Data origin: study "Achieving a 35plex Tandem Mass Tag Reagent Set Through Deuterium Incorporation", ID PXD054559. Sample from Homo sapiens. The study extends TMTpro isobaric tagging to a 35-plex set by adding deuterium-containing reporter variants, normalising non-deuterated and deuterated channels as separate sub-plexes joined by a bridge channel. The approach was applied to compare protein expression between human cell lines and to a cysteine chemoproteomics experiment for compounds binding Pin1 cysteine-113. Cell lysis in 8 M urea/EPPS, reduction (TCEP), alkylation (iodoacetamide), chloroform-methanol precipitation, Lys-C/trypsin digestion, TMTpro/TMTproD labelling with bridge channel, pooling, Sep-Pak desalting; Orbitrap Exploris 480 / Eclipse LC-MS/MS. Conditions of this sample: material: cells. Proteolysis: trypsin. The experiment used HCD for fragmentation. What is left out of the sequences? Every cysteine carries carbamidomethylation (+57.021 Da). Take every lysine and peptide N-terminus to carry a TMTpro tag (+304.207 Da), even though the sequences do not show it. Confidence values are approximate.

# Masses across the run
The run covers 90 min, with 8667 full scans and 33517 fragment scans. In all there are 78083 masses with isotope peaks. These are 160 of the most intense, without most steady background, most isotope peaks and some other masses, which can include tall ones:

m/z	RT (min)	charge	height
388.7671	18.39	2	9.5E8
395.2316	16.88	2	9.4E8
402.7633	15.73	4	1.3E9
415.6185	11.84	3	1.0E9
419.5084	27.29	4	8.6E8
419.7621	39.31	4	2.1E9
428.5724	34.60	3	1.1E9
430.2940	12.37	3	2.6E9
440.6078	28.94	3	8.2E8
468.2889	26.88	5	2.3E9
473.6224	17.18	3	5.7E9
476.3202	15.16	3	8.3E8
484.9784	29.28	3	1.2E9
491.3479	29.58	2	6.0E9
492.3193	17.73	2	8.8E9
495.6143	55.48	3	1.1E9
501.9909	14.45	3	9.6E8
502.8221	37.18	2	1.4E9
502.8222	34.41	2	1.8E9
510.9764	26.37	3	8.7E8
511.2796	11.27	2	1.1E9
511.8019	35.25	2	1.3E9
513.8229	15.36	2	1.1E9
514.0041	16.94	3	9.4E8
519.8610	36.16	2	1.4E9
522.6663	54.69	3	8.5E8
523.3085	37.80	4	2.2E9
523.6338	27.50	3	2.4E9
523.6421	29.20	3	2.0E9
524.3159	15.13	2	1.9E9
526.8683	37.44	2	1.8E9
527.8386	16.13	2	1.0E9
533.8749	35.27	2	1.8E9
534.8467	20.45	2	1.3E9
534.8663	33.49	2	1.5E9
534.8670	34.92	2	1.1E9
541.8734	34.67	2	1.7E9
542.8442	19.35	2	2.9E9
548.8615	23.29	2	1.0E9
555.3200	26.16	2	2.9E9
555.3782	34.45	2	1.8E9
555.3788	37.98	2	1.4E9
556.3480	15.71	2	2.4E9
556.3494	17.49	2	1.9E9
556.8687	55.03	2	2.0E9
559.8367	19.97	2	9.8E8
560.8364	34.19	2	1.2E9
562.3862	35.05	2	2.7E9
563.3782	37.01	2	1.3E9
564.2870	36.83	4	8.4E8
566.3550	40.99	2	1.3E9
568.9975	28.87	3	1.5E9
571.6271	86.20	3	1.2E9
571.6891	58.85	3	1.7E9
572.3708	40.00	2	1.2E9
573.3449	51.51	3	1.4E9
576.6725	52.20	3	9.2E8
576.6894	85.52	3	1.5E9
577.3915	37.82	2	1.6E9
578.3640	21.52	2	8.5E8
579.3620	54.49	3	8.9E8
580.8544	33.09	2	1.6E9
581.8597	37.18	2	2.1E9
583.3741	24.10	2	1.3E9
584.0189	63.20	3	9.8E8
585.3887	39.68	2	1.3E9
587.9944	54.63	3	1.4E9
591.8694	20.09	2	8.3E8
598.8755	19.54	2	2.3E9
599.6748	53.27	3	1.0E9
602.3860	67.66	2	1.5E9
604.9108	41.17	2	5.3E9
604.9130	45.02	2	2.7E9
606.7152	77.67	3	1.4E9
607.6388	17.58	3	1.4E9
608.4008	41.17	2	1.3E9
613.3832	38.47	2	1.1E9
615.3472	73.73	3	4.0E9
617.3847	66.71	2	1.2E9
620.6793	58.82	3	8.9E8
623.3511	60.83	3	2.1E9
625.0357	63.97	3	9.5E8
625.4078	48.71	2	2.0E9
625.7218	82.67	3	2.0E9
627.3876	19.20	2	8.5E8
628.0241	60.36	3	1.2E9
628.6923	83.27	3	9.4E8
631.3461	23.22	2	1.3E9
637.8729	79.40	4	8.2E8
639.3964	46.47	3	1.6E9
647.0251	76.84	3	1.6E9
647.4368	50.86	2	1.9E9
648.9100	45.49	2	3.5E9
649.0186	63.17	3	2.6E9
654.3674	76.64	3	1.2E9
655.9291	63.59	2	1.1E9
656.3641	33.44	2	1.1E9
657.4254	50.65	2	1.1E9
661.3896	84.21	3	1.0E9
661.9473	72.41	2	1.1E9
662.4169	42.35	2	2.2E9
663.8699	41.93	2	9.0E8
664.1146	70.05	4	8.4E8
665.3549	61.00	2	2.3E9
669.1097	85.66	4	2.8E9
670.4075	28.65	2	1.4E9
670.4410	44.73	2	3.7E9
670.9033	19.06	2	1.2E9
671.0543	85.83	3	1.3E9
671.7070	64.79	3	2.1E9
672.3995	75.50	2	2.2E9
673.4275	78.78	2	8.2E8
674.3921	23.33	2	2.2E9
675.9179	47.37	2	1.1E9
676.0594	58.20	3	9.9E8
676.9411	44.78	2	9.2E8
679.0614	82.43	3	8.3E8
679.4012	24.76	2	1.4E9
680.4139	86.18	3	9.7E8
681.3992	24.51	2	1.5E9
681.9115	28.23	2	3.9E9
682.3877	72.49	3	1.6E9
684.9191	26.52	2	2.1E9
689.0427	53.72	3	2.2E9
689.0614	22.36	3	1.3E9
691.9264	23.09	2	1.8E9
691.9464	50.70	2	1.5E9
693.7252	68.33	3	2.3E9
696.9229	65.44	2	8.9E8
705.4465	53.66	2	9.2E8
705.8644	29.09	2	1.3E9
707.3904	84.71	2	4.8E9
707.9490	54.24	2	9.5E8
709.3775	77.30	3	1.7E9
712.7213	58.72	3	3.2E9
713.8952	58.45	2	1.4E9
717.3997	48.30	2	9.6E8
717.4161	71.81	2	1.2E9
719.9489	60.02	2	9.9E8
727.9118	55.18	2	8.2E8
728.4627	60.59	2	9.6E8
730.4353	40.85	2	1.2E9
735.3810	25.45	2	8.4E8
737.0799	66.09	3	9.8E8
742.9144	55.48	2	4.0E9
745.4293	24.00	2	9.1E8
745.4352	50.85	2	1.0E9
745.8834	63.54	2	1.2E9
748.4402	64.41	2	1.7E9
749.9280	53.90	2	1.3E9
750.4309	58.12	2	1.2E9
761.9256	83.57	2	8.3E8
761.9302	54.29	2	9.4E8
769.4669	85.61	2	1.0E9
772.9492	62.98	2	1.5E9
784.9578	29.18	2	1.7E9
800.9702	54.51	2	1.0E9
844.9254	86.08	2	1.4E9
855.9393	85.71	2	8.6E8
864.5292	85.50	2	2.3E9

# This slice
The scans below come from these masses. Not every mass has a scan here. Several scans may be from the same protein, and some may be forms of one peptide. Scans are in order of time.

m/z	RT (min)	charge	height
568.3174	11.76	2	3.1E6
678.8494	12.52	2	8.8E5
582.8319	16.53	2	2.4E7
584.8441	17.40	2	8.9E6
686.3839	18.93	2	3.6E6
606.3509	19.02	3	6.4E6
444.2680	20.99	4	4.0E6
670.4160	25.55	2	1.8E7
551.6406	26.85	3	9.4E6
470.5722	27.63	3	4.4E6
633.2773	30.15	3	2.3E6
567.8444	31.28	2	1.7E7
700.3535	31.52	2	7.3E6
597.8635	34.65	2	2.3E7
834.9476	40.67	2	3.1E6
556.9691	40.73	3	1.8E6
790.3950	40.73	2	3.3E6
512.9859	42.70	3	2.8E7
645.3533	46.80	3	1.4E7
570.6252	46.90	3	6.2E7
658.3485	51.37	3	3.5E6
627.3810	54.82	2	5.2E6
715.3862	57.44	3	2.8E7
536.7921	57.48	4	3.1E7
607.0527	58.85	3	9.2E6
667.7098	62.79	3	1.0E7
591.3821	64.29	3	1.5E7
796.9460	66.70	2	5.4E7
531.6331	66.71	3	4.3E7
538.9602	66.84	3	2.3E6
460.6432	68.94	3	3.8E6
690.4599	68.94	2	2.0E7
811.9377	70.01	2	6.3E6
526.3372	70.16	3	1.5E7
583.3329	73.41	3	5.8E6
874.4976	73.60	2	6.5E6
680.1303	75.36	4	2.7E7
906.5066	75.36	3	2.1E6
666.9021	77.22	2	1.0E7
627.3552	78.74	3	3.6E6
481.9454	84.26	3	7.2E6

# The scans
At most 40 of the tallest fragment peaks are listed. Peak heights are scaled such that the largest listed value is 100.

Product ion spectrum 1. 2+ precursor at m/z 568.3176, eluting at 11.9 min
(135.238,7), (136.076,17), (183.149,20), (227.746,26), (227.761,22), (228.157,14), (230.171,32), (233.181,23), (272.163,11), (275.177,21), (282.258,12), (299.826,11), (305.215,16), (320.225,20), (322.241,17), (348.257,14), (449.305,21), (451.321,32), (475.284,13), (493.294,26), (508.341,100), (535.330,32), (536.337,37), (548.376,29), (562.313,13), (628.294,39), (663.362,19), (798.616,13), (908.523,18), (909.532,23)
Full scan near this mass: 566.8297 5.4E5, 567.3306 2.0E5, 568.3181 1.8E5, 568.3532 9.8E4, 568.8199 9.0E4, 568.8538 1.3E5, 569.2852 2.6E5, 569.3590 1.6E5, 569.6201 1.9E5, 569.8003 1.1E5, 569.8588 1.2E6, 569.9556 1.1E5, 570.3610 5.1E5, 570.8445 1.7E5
Annotation: none
Ranked matches: no peptide assigned

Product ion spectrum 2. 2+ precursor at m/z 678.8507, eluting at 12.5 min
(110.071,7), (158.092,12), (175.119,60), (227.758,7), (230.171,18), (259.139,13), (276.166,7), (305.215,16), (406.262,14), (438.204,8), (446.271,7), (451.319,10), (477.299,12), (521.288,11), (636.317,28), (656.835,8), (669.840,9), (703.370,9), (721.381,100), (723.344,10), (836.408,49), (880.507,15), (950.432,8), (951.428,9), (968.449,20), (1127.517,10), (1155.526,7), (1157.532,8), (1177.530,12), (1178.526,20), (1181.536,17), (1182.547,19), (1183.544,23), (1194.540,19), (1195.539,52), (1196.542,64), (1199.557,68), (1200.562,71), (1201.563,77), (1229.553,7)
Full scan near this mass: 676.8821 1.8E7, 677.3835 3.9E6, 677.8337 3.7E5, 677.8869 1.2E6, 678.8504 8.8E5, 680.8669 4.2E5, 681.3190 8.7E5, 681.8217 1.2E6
Annotation: [(158.092, "y1-NH3"), (175.119, "y1"), (259.139, "y2-NH3"), (276.166, "y2"), (305.215, "whole tag"), (406.262, "b1"), (446.271, "y4"), (521.288, "b2"), (636.317, "b3"), (669.840, "parent-H2O++"), (703.370, "y7-H2O"), (721.381, "y7"), (723.344, "b4"), (836.408, "y8"), (950.432, "b7-H2O"), (951.428, "y9"), (968.449, "b7")]
Ranked matches:
1. TDDSTSGLTR - 0.99
From: Claspin (CLSPN, Q9HAW4)

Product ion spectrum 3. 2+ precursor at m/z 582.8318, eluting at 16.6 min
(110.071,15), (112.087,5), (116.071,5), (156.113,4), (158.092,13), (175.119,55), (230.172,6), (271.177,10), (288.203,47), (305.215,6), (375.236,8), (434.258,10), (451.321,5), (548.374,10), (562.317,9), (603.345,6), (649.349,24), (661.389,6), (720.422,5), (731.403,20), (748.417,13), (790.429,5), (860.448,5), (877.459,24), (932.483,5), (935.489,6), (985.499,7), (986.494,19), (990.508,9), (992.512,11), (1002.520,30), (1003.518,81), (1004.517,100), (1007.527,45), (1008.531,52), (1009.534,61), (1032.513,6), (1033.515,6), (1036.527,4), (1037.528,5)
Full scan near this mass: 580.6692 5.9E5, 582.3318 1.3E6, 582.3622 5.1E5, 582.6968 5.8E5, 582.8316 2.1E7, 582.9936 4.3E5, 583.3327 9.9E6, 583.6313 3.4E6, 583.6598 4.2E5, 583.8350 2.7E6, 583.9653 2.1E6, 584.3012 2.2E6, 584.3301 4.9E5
Annotation: [(112.087, "R-NH3 immonium"), (158.092, "y1-NH3"), (175.119, "y1"), (271.177, "y2-NH3"), (288.203, "y2"), (305.215, "whole tag"), (434.258, "b1"), (649.349, "b3"), (720.422, "a4"), (731.403, "y6"), (748.417, "b4"), (877.459, "b5")]
Ranked matches:
1. ESQVELR - 0.85
From: SNARE-associated protein Snapin (SNAPIN, O95295)

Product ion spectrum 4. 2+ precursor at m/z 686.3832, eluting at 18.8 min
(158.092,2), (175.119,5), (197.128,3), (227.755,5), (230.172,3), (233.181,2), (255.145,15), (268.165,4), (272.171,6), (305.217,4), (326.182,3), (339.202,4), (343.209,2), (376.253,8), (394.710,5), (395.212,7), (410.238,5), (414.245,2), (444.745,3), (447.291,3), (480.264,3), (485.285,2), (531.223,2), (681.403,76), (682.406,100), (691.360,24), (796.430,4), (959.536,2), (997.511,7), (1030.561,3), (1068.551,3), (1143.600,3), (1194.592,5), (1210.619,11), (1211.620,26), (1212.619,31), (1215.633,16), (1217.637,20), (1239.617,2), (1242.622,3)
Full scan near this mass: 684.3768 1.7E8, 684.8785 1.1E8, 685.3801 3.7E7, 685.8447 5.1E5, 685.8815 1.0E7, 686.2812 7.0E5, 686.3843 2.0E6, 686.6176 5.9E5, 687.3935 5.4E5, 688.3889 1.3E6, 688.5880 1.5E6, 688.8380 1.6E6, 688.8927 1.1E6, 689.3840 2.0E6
Annotation: [(158.092, "y1-NH3"), (175.119, "y1"), (255.145, "y2-NH3"), (268.165, "PVA internal"), (272.171, "y2"), (305.217, "whole tag"), (326.182, "y3-NH3"), (339.202, "PVAA internal"), (343.209, "y3"), (376.253, "b1"), (410.238, "PVAAA internal"), (414.245, "y4"), (447.291, "b2"), (485.285, "y5"), (681.403, "y7"), (691.360, "b4"), (796.430, "y8")]
Ranked matches:
1. AAEDPVAAAPR - 0.99
From: Alpha-L-iduronidase (IDUA, P35475)

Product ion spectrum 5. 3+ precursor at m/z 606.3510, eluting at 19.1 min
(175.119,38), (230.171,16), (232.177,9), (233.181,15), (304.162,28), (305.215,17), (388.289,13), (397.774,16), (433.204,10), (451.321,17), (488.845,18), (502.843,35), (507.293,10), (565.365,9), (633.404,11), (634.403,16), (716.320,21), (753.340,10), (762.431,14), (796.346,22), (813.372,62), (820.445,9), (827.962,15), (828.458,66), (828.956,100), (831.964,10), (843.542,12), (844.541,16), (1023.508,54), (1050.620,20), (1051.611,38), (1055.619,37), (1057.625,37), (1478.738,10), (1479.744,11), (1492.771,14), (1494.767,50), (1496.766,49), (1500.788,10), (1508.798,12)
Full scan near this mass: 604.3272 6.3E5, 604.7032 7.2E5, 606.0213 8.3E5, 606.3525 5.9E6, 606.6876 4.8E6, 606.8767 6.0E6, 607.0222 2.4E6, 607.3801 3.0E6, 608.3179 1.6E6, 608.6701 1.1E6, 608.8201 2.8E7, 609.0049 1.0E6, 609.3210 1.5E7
Annotation: [(175.119, "y1"), (304.162, "y2"), (305.215, "whole tag"), (397.774, "b2++"), (433.204, "y3"), (502.843, "b4++"), (716.320, "y6"), (796.346, "y7-NH3"), (813.372, "y7"), (1023.508, "y9")]
Ranked matches:
1. GKPLPPGEEER - 0.99
From: Zinc finger protein 185 (ZNF185, O15231)

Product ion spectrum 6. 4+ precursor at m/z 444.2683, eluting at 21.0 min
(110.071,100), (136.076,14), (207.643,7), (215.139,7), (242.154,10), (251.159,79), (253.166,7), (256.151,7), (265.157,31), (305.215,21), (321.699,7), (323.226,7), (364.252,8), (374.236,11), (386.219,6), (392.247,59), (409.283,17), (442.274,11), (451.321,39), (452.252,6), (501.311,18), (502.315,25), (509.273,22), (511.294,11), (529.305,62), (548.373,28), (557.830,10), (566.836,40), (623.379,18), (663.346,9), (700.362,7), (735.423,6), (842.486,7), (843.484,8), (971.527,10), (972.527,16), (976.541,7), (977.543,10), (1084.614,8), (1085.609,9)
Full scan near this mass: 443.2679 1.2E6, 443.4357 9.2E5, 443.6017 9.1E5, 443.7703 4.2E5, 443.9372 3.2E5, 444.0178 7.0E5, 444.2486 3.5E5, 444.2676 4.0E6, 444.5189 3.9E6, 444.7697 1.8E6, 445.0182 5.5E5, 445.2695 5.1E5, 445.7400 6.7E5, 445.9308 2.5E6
Annotation: [(110.071, "H immonium"), (256.151, "b2-H2O++"), (265.157, "b2++"), (305.215, "whole tag"), (321.699, "b3++"), (364.252, "a1"), (386.219, "b4++"), (392.247, "b1"), (409.283, "y4++"), (451.321, "y1"), (501.311, "a2"), (502.315, "y6++"), (511.294, "b2-H2O"), (529.305, "b2"), (548.373, "y2"), (557.830, "y7-H2O++"), (566.836, "y7++"), (623.379, "y8++")]
Ranked matches:
1. SHLEGELRPK - 0.99
From: Nuclear receptor corepressor 2 (NCOR2, Q9Y618)

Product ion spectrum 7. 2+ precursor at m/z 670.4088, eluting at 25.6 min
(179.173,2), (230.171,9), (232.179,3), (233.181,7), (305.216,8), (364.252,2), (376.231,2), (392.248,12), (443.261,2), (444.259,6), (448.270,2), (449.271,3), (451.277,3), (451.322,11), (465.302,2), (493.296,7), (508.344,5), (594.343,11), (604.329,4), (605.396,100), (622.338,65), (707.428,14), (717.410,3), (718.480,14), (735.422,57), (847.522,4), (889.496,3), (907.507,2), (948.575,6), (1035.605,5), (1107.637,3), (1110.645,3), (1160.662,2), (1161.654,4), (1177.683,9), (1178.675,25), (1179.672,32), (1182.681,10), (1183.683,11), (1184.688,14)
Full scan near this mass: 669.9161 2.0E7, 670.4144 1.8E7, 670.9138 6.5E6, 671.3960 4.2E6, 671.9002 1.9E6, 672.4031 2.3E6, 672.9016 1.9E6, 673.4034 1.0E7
Annotation: [(305.216, "whole tag"), (364.252, "a1"), (392.248, "b1"), (451.322, "y1"), (465.302, "a2"), (493.296, "b2"), (508.344, "y2"), (594.343, "a3"), (604.329, "b3-H2O"), (605.396, "y3"), (622.338, "b3"), (707.428, "a4"), (717.410, "b4-H2O"), (718.480, "y4"), (735.422, "b4"), (847.522, "y5"), (889.496, "b6"), (948.575, "y6")]
Ranked matches:
1. STELPGK - 0.99
From: Tyrosine-protein phosphatase non-receptor type 12 (PTPN12, Q05209)

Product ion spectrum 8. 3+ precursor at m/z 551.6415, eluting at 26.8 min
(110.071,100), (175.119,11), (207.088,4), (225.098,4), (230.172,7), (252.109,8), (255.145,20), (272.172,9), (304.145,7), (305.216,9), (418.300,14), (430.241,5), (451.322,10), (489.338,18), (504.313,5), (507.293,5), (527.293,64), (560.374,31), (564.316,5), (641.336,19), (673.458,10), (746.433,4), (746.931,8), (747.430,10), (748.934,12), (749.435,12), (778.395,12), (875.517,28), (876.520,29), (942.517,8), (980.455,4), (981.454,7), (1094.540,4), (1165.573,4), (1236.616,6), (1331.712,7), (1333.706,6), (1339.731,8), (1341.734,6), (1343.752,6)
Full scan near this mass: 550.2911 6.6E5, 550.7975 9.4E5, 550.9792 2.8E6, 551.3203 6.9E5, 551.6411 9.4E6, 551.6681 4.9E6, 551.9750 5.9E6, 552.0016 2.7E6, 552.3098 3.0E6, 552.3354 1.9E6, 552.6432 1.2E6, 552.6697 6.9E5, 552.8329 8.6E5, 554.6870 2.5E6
Annotation: [(110.071, "H immonium"), (175.119, "y1"), (252.109, "HN internal"), (255.145, "y2-NH3"), (272.172, "y2"), (305.216, "whole tag"), (418.300, "b1"), (430.241, "y4"), (489.338, "b2"), (527.293, "y5"), (560.374, "b3"), (641.336, "y6"), (673.458, "b4"), (778.395, "y7"), (875.517, "b6"), (876.520, "b6 isotope"), (980.455, "y9")]
Ranked matches:
1. LAALSDHNPSAPR - 0.99
From: Claspin (CLSPN, Q9HAW4)

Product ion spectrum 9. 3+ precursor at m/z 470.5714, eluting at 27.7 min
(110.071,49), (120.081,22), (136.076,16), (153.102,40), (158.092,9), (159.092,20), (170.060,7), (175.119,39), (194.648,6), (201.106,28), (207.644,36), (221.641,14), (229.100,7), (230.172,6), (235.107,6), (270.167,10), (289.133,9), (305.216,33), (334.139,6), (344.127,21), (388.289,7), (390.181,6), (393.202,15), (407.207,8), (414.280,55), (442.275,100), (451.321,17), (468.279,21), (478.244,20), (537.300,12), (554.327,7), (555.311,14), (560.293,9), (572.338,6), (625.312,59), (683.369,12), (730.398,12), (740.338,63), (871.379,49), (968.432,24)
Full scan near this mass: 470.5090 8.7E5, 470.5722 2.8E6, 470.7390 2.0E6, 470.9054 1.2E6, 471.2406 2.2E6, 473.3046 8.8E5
Annotation: [(110.071, "H immonium"), (120.081, "F immonium"), (158.092, "y1-NH3"), (175.119, "y1"), (201.106, "PM-CO internal"), (221.641, "b1++"), (229.100, "PM internal"), (270.167, "b2++"), (289.133, "y2-NH3"), (305.216, "whole tag"), (334.139, "DFA internal"), (344.127, "PMD internal"), (390.181, "y3-NH3"), (393.202, "b4++"), (407.207, "y3"), (414.280, "a1"), (442.275, "b1"), (478.244, "y4"), (625.312, "y5"), (740.338, "y6"), (871.379, "y7"), (968.432, "y8")]
Ranked matches:
1. HPMDFATMR - 0.99
From: Isoform 2 of Bromodomain-containing protein 1 (BRD1, O95696-2) (or a close relative)

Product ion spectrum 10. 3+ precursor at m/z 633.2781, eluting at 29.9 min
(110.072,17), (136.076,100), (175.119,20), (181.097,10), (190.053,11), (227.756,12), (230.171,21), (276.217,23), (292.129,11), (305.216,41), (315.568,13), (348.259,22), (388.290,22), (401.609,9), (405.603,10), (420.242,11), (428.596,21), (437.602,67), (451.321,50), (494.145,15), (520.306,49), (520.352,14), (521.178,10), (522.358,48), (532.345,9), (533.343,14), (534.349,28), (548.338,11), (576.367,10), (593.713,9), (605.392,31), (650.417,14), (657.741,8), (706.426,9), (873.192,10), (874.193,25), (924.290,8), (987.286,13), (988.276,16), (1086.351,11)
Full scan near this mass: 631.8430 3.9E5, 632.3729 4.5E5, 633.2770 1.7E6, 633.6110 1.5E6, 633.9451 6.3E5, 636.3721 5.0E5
Annotation: none
Ranked matches: unknown

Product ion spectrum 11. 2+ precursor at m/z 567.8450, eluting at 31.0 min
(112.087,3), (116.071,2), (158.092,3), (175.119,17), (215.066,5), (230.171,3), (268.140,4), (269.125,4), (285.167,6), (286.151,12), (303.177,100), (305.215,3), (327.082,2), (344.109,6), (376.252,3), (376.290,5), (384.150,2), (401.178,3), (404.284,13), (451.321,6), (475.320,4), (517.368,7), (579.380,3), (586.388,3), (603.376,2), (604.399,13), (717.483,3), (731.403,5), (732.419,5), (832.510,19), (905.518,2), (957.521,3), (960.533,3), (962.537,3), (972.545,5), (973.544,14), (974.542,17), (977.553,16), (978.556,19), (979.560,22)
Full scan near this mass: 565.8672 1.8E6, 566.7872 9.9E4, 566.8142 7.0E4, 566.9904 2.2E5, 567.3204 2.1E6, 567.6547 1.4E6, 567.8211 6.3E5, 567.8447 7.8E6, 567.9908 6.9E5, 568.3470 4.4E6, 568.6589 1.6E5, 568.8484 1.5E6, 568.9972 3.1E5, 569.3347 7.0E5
Annotation: [(112.087, "R-NH3 immonium"), (158.092, "y1-NH3"), (175.119, "y1"), (285.167, "y2-H2O"), (286.151, "y2-NH3"), (303.177, "y2"), (305.215, "whole tag"), (376.290, "a1"), (401.178, "y3-NH3"), (404.284, "b1"), (517.368, "b2"), (586.388, "b3-H2O"), (604.399, "b3"), (717.483, "b4"), (731.403, "y6"), (832.510, "b5")]
Ranked matches:
1. VLSIDQR - 0.99
From: Protein archease (ZBTB8OS, Q8IWT0)

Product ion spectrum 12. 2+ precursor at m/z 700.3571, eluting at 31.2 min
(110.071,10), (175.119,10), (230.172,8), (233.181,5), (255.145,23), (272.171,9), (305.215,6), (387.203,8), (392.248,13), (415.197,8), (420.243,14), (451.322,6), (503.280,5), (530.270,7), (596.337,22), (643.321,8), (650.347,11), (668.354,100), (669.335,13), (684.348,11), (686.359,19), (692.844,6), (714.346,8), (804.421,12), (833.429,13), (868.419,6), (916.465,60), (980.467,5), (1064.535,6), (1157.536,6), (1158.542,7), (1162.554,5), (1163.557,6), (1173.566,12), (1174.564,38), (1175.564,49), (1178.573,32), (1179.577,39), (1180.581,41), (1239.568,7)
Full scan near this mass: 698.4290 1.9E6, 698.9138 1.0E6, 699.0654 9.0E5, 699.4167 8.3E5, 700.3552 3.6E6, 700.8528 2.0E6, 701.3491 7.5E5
Annotation: [(175.119, "y1"), (255.145, "y2-NH3"), (272.171, "y2"), (305.215, "whole tag"), (392.248, "a1"), (420.243, "b1"), (503.280, "b2-CH4SO"), (650.347, "b3-CH4SO"), (668.354, "parent-CH4SO++"), (669.335, "y6-NH3"), (686.359, "y6"), (714.346, "b3"), (804.421, "b5-CH4SO"), (833.429, "y7"), (868.419, "b5"), (916.465, "y8-CH4SO"), (980.467, "y8"), (1064.535, "b7-CH4SO")]
Ranked matches:
1. DM[+15.9949]FPGPYPR - 0.99
From: NADH dehydrogenase [ubiquinone] 1 beta subcomplex subunit 8, mitochondrial (NDUFB8, O95169)

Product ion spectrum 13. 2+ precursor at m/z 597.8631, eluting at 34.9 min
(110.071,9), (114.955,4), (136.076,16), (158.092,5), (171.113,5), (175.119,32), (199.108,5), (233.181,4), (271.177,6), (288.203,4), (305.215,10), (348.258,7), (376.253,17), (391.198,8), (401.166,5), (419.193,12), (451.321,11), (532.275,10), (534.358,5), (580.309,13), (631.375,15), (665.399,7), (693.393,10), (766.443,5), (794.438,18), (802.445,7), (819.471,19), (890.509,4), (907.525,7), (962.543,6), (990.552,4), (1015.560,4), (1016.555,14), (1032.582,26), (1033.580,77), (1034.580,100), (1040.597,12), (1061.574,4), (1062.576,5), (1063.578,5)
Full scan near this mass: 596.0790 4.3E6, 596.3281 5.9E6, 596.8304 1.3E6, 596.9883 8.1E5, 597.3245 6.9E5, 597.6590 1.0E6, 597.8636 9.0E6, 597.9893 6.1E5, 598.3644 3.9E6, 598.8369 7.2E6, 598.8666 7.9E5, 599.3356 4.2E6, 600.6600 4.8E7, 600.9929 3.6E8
Annotation: [(136.076, "Y immonium"), (158.092, "y1-NH3"), (175.119, "y1"), (271.177, "y2-NH3"), (288.203, "y2"), (305.215, "whole tag"), (348.258, "a1"), (376.253, "b1"), (419.193, "PTGY internal"), (532.275, "PTGYI internal"), (631.375, "b4"), (766.443, "a5"), (794.438, "b5"), (802.445, "y7-NH3"), (819.471, "y7"), (907.525, "b6")]
Ranked matches:
1. APTGYIIR - 0.99
From: Zinc finger protein 185 (ZNF185, O15231)

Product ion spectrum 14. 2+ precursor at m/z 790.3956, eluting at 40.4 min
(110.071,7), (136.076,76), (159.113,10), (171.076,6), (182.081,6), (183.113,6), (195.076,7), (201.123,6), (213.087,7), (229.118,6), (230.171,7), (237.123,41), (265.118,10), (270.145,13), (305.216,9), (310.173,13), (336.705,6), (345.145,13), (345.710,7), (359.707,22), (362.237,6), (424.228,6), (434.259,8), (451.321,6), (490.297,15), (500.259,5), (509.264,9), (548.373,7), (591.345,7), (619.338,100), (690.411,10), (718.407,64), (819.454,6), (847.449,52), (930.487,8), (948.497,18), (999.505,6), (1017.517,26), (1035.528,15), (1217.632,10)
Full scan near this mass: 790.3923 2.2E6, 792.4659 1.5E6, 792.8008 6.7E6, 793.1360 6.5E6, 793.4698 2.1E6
Annotation: [(136.076, "Y immonium"), (182.081, "y1"), (183.113, "VT-H2O internal"), (201.123, "VT internal"), (229.118, "EV internal"), (237.123, "TY-CO internal"), (265.118, "TY internal"), (305.216, "whole tag"), (345.145, "y2"), (362.237, "b1"), (490.297, "b2"), (591.345, "a3"), (619.338, "b3"), (690.411, "a4"), (718.407, "b4"), (819.454, "a5"), (847.449, "b5"), (930.487, "b6-H2O"), (948.497, "b6"), (1017.517, "b7-H2O"), (1035.528, "b7"), (1217.632, "b9-H2O")]
Ranked matches:
1. GQEVETSVTYY - 0.99
From: Cytochrome b5 type B (CYB5B, O43169)

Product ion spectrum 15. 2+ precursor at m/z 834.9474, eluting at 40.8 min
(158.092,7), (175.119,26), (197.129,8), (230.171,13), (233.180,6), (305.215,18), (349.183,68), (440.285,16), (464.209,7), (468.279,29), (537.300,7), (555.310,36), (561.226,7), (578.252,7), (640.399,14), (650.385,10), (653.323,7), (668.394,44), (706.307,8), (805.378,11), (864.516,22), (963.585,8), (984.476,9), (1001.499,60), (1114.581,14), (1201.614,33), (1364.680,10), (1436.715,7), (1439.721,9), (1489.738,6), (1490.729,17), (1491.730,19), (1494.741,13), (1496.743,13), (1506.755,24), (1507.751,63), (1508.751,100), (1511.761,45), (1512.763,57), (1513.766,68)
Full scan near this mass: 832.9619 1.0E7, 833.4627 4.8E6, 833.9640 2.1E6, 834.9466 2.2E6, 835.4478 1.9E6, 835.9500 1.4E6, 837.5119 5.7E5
Annotation: [(158.092, "y1-NH3"), (175.119, "y1"), (197.129, "PV internal"), (305.215, "whole tag"), (349.183, "y3"), (440.285, "a1"), (464.209, "y4"), (468.279, "b1"), (537.300, "b2-H2O"), (555.310, "b2"), (561.226, "y5-NH3"), (578.252, "y5"), (640.399, "a3"), (650.385, "b3-H2O"), (653.323, "PVVQND internal"), (668.394, "b3"), (706.307, "y6"), (805.378, "y7"), (864.516, "b5"), (963.585, "b6"), (984.476, "y9-NH3"), (1001.499, "y9"), (1114.581, "y10"), (1201.614, "y11")]
Ranked matches:
1. YSLPVVQNDSSR - 0.99
From: Centrosomal protein POC5 (POC5, Q8NA72)

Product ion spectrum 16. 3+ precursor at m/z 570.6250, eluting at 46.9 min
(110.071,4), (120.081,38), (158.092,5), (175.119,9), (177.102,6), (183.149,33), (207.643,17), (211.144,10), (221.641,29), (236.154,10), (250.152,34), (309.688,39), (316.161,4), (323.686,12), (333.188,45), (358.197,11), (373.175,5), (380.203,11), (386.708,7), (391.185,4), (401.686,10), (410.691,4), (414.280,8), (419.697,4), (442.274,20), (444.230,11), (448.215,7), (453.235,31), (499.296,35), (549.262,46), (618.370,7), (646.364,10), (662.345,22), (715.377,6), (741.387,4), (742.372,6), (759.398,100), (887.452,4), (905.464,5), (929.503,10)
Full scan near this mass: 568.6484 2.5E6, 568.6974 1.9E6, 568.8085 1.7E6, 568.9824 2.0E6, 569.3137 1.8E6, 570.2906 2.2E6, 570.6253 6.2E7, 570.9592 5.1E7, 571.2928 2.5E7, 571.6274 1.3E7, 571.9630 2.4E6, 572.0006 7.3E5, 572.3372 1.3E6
Annotation: none
Ranked matches: no confident match

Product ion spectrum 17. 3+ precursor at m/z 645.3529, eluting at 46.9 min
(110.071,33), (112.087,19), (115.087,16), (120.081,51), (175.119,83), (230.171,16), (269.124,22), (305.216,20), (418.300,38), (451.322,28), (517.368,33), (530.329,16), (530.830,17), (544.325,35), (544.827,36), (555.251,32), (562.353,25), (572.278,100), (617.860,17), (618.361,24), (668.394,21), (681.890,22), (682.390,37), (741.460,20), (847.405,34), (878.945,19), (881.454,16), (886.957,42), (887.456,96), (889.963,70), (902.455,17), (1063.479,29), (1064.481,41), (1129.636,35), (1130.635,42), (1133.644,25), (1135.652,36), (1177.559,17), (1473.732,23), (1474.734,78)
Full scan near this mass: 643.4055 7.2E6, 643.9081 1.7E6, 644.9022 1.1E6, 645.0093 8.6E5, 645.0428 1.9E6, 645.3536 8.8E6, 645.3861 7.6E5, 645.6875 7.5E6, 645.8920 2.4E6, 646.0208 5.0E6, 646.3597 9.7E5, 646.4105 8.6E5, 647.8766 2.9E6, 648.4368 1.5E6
Annotation: [(112.087, "R-NH3 immonium"), (120.081, "F immonium"), (175.119, "y1"), (269.124, "PGN internal"), (305.216, "whole tag"), (544.325, "b7++"), (544.827, "b7++ isotope"), (555.251, "y5-NH3"), (572.278, "y5"), (617.860, "b8++"), (618.361, "b8++ isotope"), (681.890, "b9++"), (741.460, "b4-NH3"), (847.405, "y7"), (1063.479, "y9"), (1473.732, "y13")]
Ranked matches:
1. RPSLLSEFQPGNER - 0.90
From: Nuclear receptor corepressor 2 (NCOR2, Q9Y618)

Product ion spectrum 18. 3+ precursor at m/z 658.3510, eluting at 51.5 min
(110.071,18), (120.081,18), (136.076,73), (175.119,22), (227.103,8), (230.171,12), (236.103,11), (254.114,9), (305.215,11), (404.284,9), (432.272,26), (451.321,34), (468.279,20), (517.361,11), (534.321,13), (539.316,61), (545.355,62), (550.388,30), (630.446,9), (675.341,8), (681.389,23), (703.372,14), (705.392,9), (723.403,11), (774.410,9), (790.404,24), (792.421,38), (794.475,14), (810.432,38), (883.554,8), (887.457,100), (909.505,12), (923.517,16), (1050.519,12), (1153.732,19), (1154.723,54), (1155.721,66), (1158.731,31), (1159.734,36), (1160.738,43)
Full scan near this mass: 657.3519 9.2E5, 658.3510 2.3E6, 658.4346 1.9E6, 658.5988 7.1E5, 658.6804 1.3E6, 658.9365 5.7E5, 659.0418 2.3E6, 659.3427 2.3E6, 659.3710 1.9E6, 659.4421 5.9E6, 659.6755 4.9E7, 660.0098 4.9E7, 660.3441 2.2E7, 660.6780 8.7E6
Annotation: [(136.076, "Y immonium"), (175.119, "y1"), (305.215, "whole tag"), (468.279, "b1"), (539.316, "b2"), (703.372, "y6"), (705.392, "b4-H2O"), (723.403, "b4"), (790.404, "y7"), (792.421, "b5-H2O"), (810.432, "b5"), (887.457, "y8"), (923.517, "b6"), (1050.519, "y9")]
Ranked matches:
1. YAPSSLYPSSLQAER - 0.99
From: Isoform 3 of Ligand-dependent corepressor (LCOR, Q96JN0-3)

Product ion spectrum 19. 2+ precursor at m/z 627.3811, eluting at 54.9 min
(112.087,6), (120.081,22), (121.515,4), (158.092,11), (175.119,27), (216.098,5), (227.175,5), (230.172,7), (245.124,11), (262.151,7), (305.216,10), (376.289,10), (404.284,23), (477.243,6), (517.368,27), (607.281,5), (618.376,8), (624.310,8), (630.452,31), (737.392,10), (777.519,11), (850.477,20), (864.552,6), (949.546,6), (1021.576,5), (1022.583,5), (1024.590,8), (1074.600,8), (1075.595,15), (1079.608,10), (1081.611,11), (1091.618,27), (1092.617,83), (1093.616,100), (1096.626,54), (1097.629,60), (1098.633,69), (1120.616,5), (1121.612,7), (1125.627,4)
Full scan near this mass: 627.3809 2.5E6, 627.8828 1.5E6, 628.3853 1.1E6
Annotation: [(112.087, "R-NH3 immonium"), (120.081, "F immonium"), (158.092, "y1-NH3"), (175.119, "y1"), (245.124, "y2-NH3"), (262.151, "y2"), (305.216, "whole tag"), (376.289, "a1"), (404.284, "b1"), (477.243, "y4"), (517.368, "b2"), (607.281, "y5-NH3"), (618.376, "parent-H2O++"), (624.310, "y5"), (630.452, "b3"), (737.392, "y6"), (777.519, "b4"), (850.477, "y7"), (864.552, "b5")]
Ranked matches:
1. VLLFSQSR - 0.99
From: DNA excision repair protein ERCC-6 (ERCC6, Q03468)

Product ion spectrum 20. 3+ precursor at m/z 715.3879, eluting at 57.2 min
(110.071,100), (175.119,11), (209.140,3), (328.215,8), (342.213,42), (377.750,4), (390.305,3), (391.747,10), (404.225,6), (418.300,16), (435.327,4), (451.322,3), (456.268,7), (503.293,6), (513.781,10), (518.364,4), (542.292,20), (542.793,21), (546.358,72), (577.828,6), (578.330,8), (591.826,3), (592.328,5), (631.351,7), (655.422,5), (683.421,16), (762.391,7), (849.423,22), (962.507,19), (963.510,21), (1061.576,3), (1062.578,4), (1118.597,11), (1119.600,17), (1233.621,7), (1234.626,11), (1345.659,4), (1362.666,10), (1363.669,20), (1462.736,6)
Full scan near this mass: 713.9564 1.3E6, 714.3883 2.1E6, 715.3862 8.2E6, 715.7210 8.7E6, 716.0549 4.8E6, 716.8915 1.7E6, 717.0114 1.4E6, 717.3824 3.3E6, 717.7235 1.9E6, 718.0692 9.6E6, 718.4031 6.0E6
Annotation: [(110.071, "H immonium"), (175.119, "y1"), (342.213, "b3++"), (390.305, "a1"), (391.747, "b4++"), (404.225, "y4"), (418.300, "b1"), (456.268, "b5++"), (503.293, "y5"), (513.781, "b6++"), (518.364, "a2"), (542.292, "b7++"), (542.793, "b7++ isotope"), (546.358, "b2"), (591.826, "b8++"), (631.351, "y6"), (655.422, "a3"), (683.421, "b3"), (762.391, "y7"), (849.423, "y8"), (962.507, "y9"), (963.510, "y9 isotope"), (1061.576, "y10"), (1062.578, "y10 isotope"), (1118.597, "y11"), (1233.621, "y12"), (1362.666, "y13")]
Ranked matches:
1. LQHVEDGVLSMQVASAR - 0.99
From: Cytoskeleton-associated protein 4 (CKAP4, Q07065)

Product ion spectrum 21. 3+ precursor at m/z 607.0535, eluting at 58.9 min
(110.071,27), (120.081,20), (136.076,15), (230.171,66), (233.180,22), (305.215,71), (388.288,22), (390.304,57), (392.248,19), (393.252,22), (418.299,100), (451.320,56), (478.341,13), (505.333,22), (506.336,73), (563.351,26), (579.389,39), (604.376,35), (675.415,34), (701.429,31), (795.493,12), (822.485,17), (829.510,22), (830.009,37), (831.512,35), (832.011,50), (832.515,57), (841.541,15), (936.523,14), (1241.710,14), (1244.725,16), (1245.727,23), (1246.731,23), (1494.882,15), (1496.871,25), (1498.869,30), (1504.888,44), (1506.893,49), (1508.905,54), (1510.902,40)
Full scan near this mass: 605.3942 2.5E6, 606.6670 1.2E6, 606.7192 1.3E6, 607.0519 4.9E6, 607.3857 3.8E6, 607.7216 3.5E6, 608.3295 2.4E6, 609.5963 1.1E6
Annotation: [(120.081, "F immonium"), (305.215, "whole tag"), (390.304, "a1"), (418.299, "b1"), (451.320, "y1"), (604.376, "b2"), (675.415, "b3"), (701.429, "y6++"), (822.485, "b4"), (936.523, "b5")]
Ranked matches:
1. IWAFNKK - 0.99
From: Bifunctional glutamate/proline--tRNA ligase (EPRS1, P07814)

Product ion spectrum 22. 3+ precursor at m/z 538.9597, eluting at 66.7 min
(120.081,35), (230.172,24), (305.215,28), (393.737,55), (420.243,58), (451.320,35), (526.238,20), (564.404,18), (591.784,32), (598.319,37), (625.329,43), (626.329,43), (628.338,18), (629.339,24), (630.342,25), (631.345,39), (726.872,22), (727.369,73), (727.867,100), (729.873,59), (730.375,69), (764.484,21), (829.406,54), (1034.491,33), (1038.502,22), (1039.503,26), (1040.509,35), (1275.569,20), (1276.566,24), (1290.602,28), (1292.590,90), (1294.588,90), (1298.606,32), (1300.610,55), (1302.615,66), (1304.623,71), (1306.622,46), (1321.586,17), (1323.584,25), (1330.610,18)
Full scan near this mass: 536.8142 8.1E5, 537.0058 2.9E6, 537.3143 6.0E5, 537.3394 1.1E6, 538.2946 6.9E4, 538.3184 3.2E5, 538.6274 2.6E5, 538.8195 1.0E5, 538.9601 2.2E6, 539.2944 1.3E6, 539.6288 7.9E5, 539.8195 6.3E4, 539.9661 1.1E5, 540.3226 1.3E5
Annotation: [(120.081, "F immonium"), (305.215, "whole tag"), (393.737, "y4++"), (420.243, "b1"), (451.320, "y1"), (564.404, "y2"), (598.319, "y7++"), (829.406, "b4")]
Ranked matches:
1. DFFDAEIK and a sodium ion in place of a proton (+21.982 Da), position not fixed by the fragments - 0.90
From: Bifunctional glutamate/proline--tRNA ligase (EPRS1, P07814)

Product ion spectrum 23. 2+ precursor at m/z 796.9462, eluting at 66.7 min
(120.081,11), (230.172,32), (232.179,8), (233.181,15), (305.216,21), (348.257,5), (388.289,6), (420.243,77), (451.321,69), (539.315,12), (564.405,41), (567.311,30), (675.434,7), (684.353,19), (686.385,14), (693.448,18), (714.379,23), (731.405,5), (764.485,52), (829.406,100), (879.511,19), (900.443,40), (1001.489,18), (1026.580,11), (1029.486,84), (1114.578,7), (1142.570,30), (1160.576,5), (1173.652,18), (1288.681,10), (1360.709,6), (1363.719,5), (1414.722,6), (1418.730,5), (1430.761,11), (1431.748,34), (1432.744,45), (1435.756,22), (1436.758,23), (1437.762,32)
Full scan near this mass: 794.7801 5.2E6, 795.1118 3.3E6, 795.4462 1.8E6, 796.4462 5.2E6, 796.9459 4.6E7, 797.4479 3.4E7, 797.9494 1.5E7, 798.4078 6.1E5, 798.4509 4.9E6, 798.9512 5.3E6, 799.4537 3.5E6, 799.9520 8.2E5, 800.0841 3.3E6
Compared with scan 22, the neutral mass is about 21.98 Da lighter. Recurring here: scan 22's b1, b4, y1 and y2.
Annotation: [(120.081, "F immonium"), (305.216, "whole tag"), (420.243, "b1"), (451.321, "y1"), (539.315, "a2"), (564.405, "y2"), (567.311, "b2"), (675.434, "y3-H2O"), (686.385, "a3"), (693.448, "y3"), (714.379, "b3"), (764.485, "y4"), (829.406, "b4"), (879.511, "y5"), (900.443, "b5"), (1001.489, "a6"), (1026.580, "y6"), (1029.486, "b6"), (1114.578, "a7"), (1142.570, "b7"), (1173.652, "y7")]
Ranked matches:
1. DFFDAEIK - 0.99
From: Bifunctional glutamate/proline--tRNA ligase (EPRS1, P07814)

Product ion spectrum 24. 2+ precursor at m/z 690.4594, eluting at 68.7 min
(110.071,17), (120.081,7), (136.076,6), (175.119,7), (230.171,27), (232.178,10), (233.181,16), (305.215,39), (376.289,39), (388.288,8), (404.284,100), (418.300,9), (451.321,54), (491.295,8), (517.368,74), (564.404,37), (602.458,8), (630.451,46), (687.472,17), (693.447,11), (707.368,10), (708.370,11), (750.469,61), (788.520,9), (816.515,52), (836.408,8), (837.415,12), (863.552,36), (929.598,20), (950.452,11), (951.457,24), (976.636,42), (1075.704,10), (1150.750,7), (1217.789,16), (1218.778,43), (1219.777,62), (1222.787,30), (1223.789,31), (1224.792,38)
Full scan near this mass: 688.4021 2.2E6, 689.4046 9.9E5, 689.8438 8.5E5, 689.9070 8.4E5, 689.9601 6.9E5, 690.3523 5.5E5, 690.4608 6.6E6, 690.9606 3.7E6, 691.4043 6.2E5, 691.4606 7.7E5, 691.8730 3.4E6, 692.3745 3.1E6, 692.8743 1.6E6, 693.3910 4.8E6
Annotation: [(305.215, "whole tag"), (376.289, "a1"), (404.284, "b1"), (451.321, "y1"), (517.368, "b2"), (564.404, "y2"), (602.458, "a3"), (630.451, "b3"), (687.472, "b4"), (693.447, "y3"), (750.469, "y4"), (788.520, "a5"), (816.515, "b5"), (863.552, "y5"), (929.598, "b6"), (976.636, "y6")]
Ranked matches:
1. VLLGELK - 0.99
From: Protein kinase C delta type (PRKCD, Q05655)

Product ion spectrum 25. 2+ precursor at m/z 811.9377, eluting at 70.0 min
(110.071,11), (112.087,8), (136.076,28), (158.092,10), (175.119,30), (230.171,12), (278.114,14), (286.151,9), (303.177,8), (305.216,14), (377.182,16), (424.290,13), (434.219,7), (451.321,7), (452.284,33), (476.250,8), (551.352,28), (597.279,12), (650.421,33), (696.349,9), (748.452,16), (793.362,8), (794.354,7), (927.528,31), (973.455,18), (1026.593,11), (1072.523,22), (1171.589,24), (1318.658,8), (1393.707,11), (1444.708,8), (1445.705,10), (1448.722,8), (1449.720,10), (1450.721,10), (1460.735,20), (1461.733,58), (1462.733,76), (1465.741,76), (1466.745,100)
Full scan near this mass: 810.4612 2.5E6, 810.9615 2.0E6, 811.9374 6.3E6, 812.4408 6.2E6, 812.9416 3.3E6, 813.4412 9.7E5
Annotation: [(112.087, "R-NH3 immonium"), (136.076, "Y immonium"), (158.092, "y1-NH3"), (175.119, "y1"), (286.151, "y3-NH3"), (303.177, "y3"), (305.216, "whole tag"), (377.182, "VYN internal"), (424.290, "a1"), (434.219, "y4"), (452.284, "b1"), (476.250, "VVYN internal"), (551.352, "b2"), (597.279, "y5"), (650.421, "b3"), (696.349, "y6"), (793.362, "y7-NH3"), (927.528, "b5"), (973.455, "y8"), (1026.593, "b6"), (1072.523, "y9"), (1171.589, "y10")]
Ranked matches:
1. FVVYNVYMAGR - 0.99
From: Sorting nexin-27 (SNX27, Q96L92)

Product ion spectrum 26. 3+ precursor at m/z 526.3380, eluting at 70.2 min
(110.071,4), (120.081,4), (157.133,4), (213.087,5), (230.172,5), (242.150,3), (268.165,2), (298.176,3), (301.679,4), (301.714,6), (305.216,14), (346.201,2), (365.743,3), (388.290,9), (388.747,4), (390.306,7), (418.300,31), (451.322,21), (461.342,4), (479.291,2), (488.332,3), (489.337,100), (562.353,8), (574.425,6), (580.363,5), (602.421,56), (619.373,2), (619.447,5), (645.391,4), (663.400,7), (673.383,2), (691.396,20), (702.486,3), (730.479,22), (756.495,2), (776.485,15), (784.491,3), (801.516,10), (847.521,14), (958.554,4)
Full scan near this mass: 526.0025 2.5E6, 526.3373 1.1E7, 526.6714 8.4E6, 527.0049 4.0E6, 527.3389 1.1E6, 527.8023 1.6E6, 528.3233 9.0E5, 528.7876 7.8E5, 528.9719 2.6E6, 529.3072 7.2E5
Annotation: [(213.087, "T[-18.0106]E internal"), (242.150, "LQ internal"), (268.165, "ALT[-18.0106] internal"), (305.216, "whole tag"), (388.747, "y4++"), (390.306, "a1"), (418.300, "b1"), (451.322, "y1"), (461.342, "a2"), (479.291, "y6-H2O++"), (489.337, "b2"), (562.353, "y2-H2O"), (574.425, "a3"), (580.363, "y2"), (602.421, "b3"), (645.391, "y3-H2O"), (663.400, "y3"), (702.486, "a4"), (730.479, "b4"), (776.485, "y4"), (784.491, "b5-NH3"), (801.516, "b5"), (847.521, "y5"), (958.554, "y6-NH3")]
Ranked matches:
1. LALQALT[-18.0106]EK - 0.90
From: Cytoskeleton-associated protein 4 (CKAP4, Q07065)

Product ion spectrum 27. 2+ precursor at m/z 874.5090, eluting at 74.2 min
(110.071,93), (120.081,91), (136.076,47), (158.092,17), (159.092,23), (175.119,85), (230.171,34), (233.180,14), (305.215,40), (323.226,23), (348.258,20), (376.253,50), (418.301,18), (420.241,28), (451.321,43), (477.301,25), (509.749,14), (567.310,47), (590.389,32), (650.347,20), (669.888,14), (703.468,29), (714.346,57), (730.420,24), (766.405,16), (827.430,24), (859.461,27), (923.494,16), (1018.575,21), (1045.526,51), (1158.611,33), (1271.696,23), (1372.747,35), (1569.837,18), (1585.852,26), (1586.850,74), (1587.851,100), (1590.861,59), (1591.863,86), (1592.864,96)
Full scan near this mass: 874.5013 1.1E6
Annotation: [(158.092, "y1-NH3"), (175.119, "y1"), (305.215, "whole tag"), (348.258, "a1"), (376.253, "b1"), (477.301, "b2"), (590.389, "b3"), (703.468, "b4"), (730.420, "y8"), (859.461, "y9"), (1018.575, "b7"), (1045.526, "y11"), (1158.611, "y12"), (1271.696, "y13"), (1372.747, "y14")]
Ranked matches:
1. ATLLGEELASAAAAR - 0.90
From: Calcium-binding and coiled-coil domain-containing protein 1 (CALCOCO1, Q9P1Z2)

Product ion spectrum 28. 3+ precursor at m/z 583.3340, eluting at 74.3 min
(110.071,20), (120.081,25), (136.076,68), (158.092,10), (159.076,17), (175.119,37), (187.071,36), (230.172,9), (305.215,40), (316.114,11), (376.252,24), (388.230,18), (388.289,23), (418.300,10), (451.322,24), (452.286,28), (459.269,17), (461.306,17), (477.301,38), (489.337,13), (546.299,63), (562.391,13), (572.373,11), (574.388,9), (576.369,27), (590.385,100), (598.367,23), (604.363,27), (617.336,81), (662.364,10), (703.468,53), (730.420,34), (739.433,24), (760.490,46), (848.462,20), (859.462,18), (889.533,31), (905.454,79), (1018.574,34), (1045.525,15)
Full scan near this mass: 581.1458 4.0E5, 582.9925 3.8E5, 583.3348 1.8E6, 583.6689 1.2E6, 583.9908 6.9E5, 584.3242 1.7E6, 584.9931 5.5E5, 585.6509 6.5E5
Same neutral mass as scan 27, in a different charge state and at about the same time. Shared peaks include scan 27's b2, b3, b4, b7, y1, y8, y9 and y11.
Annotation: [(158.092, "y1-NH3"), (159.076, "AS internal"), (175.119, "y1"), (187.071, "GE internal"), (305.215, "whole tag"), (316.114, "GEE internal"), (376.252, "b1"), (388.230, "y4"), (459.269, "y5"), (477.301, "b2"), (546.299, "y6"), (562.391, "a3"), (572.373, "b3-H2O"), (590.385, "b3"), (617.336, "y7"), (703.468, "b4"), (730.420, "y8"), (760.490, "b5"), (859.462, "y9"), (889.533, "b6"), (1018.574, "b7"), (1045.525, "y11")]
Ranked matches:
1. ATLLGEELASAAAAR - 0.99
From: Calcium-binding and coiled-coil domain-containing protein 1 (CALCOCO1, Q9P1Z2)

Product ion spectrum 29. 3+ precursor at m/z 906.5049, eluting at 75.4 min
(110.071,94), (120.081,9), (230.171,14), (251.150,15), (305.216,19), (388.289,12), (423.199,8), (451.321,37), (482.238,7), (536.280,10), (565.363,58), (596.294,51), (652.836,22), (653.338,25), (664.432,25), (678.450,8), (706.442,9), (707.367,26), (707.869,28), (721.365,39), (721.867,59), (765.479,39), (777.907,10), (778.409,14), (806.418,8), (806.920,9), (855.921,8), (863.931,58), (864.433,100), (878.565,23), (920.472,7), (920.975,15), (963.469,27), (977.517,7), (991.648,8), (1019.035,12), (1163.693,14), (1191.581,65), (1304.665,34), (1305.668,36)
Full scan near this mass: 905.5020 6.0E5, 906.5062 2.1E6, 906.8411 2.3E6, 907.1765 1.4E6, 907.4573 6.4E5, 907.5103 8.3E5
Annotation: [(110.071, "H immonium"), (251.150, "LH internal"), (305.216, "whole tag"), (423.199, "HLGD internal"), (451.321, "y1"), (482.238, "b5++"), (565.363, "y2"), (596.294, "b7++"), (652.836, "b8++"), (653.338, "b8++ isotope"), (664.432, "y3"), (721.365, "b9++"), (721.867, "b9++ isotope"), (765.479, "y4"), (777.907, "b10++"), (778.409, "b10++ isotope"), (806.418, "b11++"), (806.920, "b11++ isotope"), (863.931, "b12++"), (864.433, "b12++ isotope"), (878.565, "y5"), (920.472, "b13++"), (920.975, "b13++ isotope"), (963.469, "b5"), (991.648, "y6"), (1019.035, "b15-NH3++"), (1163.693, "y8"), (1191.581, "b7"), (1304.665, "b8"), (1305.668, "b8 isotope")]
Ranked matches:
1. EREEDIDLHLGDILTVNK - 0.99
From: Phosphatidylinositol 3-kinase regulatory subunit alpha (PIK3R1, P27986)

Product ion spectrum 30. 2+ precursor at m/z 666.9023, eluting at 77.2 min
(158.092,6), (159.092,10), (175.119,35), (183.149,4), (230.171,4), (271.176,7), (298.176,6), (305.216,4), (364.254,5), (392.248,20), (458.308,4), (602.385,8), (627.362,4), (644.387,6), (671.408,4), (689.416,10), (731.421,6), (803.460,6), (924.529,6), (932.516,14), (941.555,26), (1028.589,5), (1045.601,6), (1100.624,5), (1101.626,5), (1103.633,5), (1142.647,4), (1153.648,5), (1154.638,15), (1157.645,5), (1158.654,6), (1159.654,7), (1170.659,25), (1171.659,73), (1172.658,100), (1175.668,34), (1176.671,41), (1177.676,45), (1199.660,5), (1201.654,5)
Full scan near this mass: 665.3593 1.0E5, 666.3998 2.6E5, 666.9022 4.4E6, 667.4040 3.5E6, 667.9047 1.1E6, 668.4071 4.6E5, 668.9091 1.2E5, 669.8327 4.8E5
Annotation: [(158.092, "y1-NH3"), (159.092, "W immonium"), (175.119, "y1"), (271.176, "y2-NH3"), (298.176, "PLS internal"), (305.216, "whole tag"), (364.254, "a1"), (392.248, "b1"), (458.308, "y4"), (602.385, "b3"), (627.362, "y5-NH3"), (644.387, "y5"), (671.408, "b4-H2O"), (689.416, "b4"), (731.421, "y6"), (924.529, "y8-NH3"), (932.516, "b6"), (941.555, "y8"), (1045.601, "b7")]
Ranked matches:
1. SPLSWGLLR - 0.99
From: Alpha-L-iduronidase (IDUA, P35475)

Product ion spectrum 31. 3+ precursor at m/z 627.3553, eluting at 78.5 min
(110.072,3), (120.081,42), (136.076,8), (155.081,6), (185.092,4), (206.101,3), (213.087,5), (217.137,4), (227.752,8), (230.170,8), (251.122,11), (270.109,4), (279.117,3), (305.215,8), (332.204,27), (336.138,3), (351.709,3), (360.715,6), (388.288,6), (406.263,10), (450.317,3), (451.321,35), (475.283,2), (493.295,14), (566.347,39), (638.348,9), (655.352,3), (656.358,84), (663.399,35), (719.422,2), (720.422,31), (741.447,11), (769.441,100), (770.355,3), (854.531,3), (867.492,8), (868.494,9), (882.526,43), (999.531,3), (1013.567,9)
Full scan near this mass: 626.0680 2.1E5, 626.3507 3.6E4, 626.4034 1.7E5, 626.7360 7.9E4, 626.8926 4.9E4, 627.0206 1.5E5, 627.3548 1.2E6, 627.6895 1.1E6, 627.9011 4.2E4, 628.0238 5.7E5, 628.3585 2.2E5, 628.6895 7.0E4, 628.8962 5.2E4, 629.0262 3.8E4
Annotation: [(120.081, "F immonium"), (136.076, "Y immonium"), (155.081, "GP internal"), (185.092, "PD-CO internal"), (213.087, "PD internal"), (251.122, "MF-CO internal"), (270.109, "GPD internal"), (279.117, "MF internal"), (305.215, "whole tag"), (332.204, "y3++"), (336.138, "MFG internal"), (351.709, "y4-H2O++"), (360.715, "y4++"), (406.263, "b1"), (451.321, "y1"), (475.283, "b2-H2O"), (493.295, "b2"), (566.347, "y2"), (638.348, "b3-H2O"), (656.358, "b3"), (663.399, "y3"), (720.422, "y4"), (741.447, "a4"), (769.441, "b4"), (854.531, "a5"), (867.492, "y5"), (882.526, "b5"), (1013.567, "b6")]
Ranked matches:
1. TSYIIMFGPDK - 0.99
From: Calmegin (CLGN, O14967)

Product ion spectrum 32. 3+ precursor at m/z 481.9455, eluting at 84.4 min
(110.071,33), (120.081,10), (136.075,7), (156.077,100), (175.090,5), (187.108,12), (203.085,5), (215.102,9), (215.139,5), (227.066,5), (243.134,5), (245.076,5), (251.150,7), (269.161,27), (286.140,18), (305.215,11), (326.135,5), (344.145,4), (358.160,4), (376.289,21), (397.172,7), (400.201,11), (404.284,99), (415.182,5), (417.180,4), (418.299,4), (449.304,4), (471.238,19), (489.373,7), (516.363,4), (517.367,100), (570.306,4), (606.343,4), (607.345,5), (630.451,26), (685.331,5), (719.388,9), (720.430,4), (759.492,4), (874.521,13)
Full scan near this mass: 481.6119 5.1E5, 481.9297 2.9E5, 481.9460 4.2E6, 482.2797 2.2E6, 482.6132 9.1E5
Annotation: [(110.071, "H immonium"), (156.077, "y1"), (175.090, "AM-CO internal"), (187.108, "DV-CO internal"), (203.085, "AM internal"), (215.102, "DV internal"), (215.139, "LE-CO internal"), (227.066, "ED-H2O internal"), (243.134, "LE internal"), (245.076, "ED internal"), (251.150, "y2-H2O"), (269.161, "y2"), (286.140, "DVA internal"), (305.215, "whole tag"), (326.135, "EDV-H2O internal"), (344.145, "EDV internal"), (358.160, "LED internal"), (376.289, "a1"), (400.201, "y3"), (404.284, "b1"), (415.182, "EDVA internal"), (417.180, "DVAM internal"), (471.238, "y4"), (489.373, "a2"), (517.367, "b2"), (570.306, "y5"), (630.451, "b3"), (685.331, "y6"), (759.492, "b4"), (874.521, "b5")]
Ranked matches:
1. VILEDVAMLH - 0.99
From: Bifunctional glutamate/proline--tRNA ligase (EPRS1, P07814)

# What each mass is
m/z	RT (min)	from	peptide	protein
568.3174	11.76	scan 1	not assigned	-
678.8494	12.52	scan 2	TDDSTSGLTR	CLSPN
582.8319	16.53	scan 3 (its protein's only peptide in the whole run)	ESQVELR	SNAPIN (rests on one peptide)
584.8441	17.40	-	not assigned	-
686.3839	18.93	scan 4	AAEDPVAAAPR	IDUA
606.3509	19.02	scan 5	GKPLPPGEEER	ZNF185
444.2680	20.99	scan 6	SHLEGELRPK	NCOR2
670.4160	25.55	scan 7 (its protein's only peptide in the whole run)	STELPGK	PTPN12 (rests on one peptide)
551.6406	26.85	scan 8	LAALSDHNPSAPR	CLSPN
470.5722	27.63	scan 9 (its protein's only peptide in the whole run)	HPMDFATMR	BRD1 (or a close relative) (rests on one peptide)
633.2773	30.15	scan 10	not assigned	-
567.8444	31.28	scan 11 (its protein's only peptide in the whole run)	VLSIDQR	ZBTB8OS (rests on one peptide)
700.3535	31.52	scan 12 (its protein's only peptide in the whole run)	DM[+15.9949]FPGPYPR	NDUFB8 (rests on one peptide)
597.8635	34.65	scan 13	APTGYIIR	ZNF185
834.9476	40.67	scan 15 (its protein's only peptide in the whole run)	YSLPVVQNDSSR	POC5 (rests on one peptide)
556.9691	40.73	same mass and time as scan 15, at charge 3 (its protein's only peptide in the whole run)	YSLPVVQNDSSR	POC5 (rests on one peptide)
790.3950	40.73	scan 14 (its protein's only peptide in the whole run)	GQEVETSVTYY	CYB5B (rests on one peptide)
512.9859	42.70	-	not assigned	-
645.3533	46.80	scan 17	RPSLLSEFQPGNER	NCOR2
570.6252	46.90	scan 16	not assigned	-
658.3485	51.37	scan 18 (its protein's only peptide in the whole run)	YAPSSLYPSSLQAER	LCOR (rests on one peptide)
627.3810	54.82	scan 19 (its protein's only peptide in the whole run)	VLLFSQSR	ERCC6 (rests on one peptide)
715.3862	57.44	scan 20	LQHVEDGVLSMQVASAR	CKAP4
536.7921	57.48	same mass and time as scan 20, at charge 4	LQHVEDGVLSMQVASAR	CKAP4
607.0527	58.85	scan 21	IWAFNKK	EPRS1
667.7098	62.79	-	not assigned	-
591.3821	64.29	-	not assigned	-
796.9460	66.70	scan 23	DFFDAEIK	EPRS1
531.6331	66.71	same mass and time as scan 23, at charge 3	DFFDAEIK	EPRS1
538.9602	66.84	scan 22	DFFDAEIK and a sodium ion in place of a proton (+21.982 Da), position not fixed by the fragments	EPRS1
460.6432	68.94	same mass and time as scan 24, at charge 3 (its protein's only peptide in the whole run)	VLLGELK	PRKCD (rests on one peptide)
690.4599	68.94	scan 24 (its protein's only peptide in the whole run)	VLLGELK	PRKCD (rests on one peptide)
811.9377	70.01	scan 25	FVVYNVYMAGR	SNX27
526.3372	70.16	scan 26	LALQALT[-18.0106]EK	CKAP4
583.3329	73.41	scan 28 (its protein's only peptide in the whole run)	ATLLGEELASAAAAR	CALCOCO1 (rests on one peptide)
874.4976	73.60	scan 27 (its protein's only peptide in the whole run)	ATLLGEELASAAAAR	CALCOCO1 (rests on one peptide)
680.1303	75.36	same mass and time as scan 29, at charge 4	EREEDIDLHLGDILTVNK	PIK3R1
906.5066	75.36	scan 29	EREEDIDLHLGDILTVNK	PIK3R1
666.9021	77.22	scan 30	SPLSWGLLR	IDUA
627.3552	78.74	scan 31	TSYIIMFGPDK	CLGN
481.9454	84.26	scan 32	VILEDVAMLH	EPRS1

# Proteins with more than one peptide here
- Scans 2 and 8: 2 peptides of Claspin (CLSPN, Q9HAW4). These scans cover residues 1266-1278 and 1322-1331 of its 1339 residues.
- Scans 4 and 30: 2 peptides of Alpha-L-iduronidase (IDUA, P35475). These scans cover residues 231-239 and 506-516 of its 653 residues.
- Scans 5 and 13: 2 peptides of Zinc finger protein 185 (ZNF185, O15231). These scans cover residues 12-22 and 81-88 of its 689 residues.
- Scans 6 and 17: 2 peptides of Nuclear receptor corepressor 2 (NCOR2, Q9Y618). These scans cover residues 65-78 and 2077-2086 of its 2514 residues.
- Scans 20 and 26: 2 peptides of Cytoskeleton-associated protein 4 (CKAP4, Q07065). These scans cover residues 347-355 and 413-429 of its 602 residues.
- Scans 21, 22, 23 and 32: 3 peptides of Bifunctional glutamate/proline--tRNA ligase (EPRS1, P07814). These scans cover residues 251-260, 492-498 and 1062-1069 of its 1512 residues.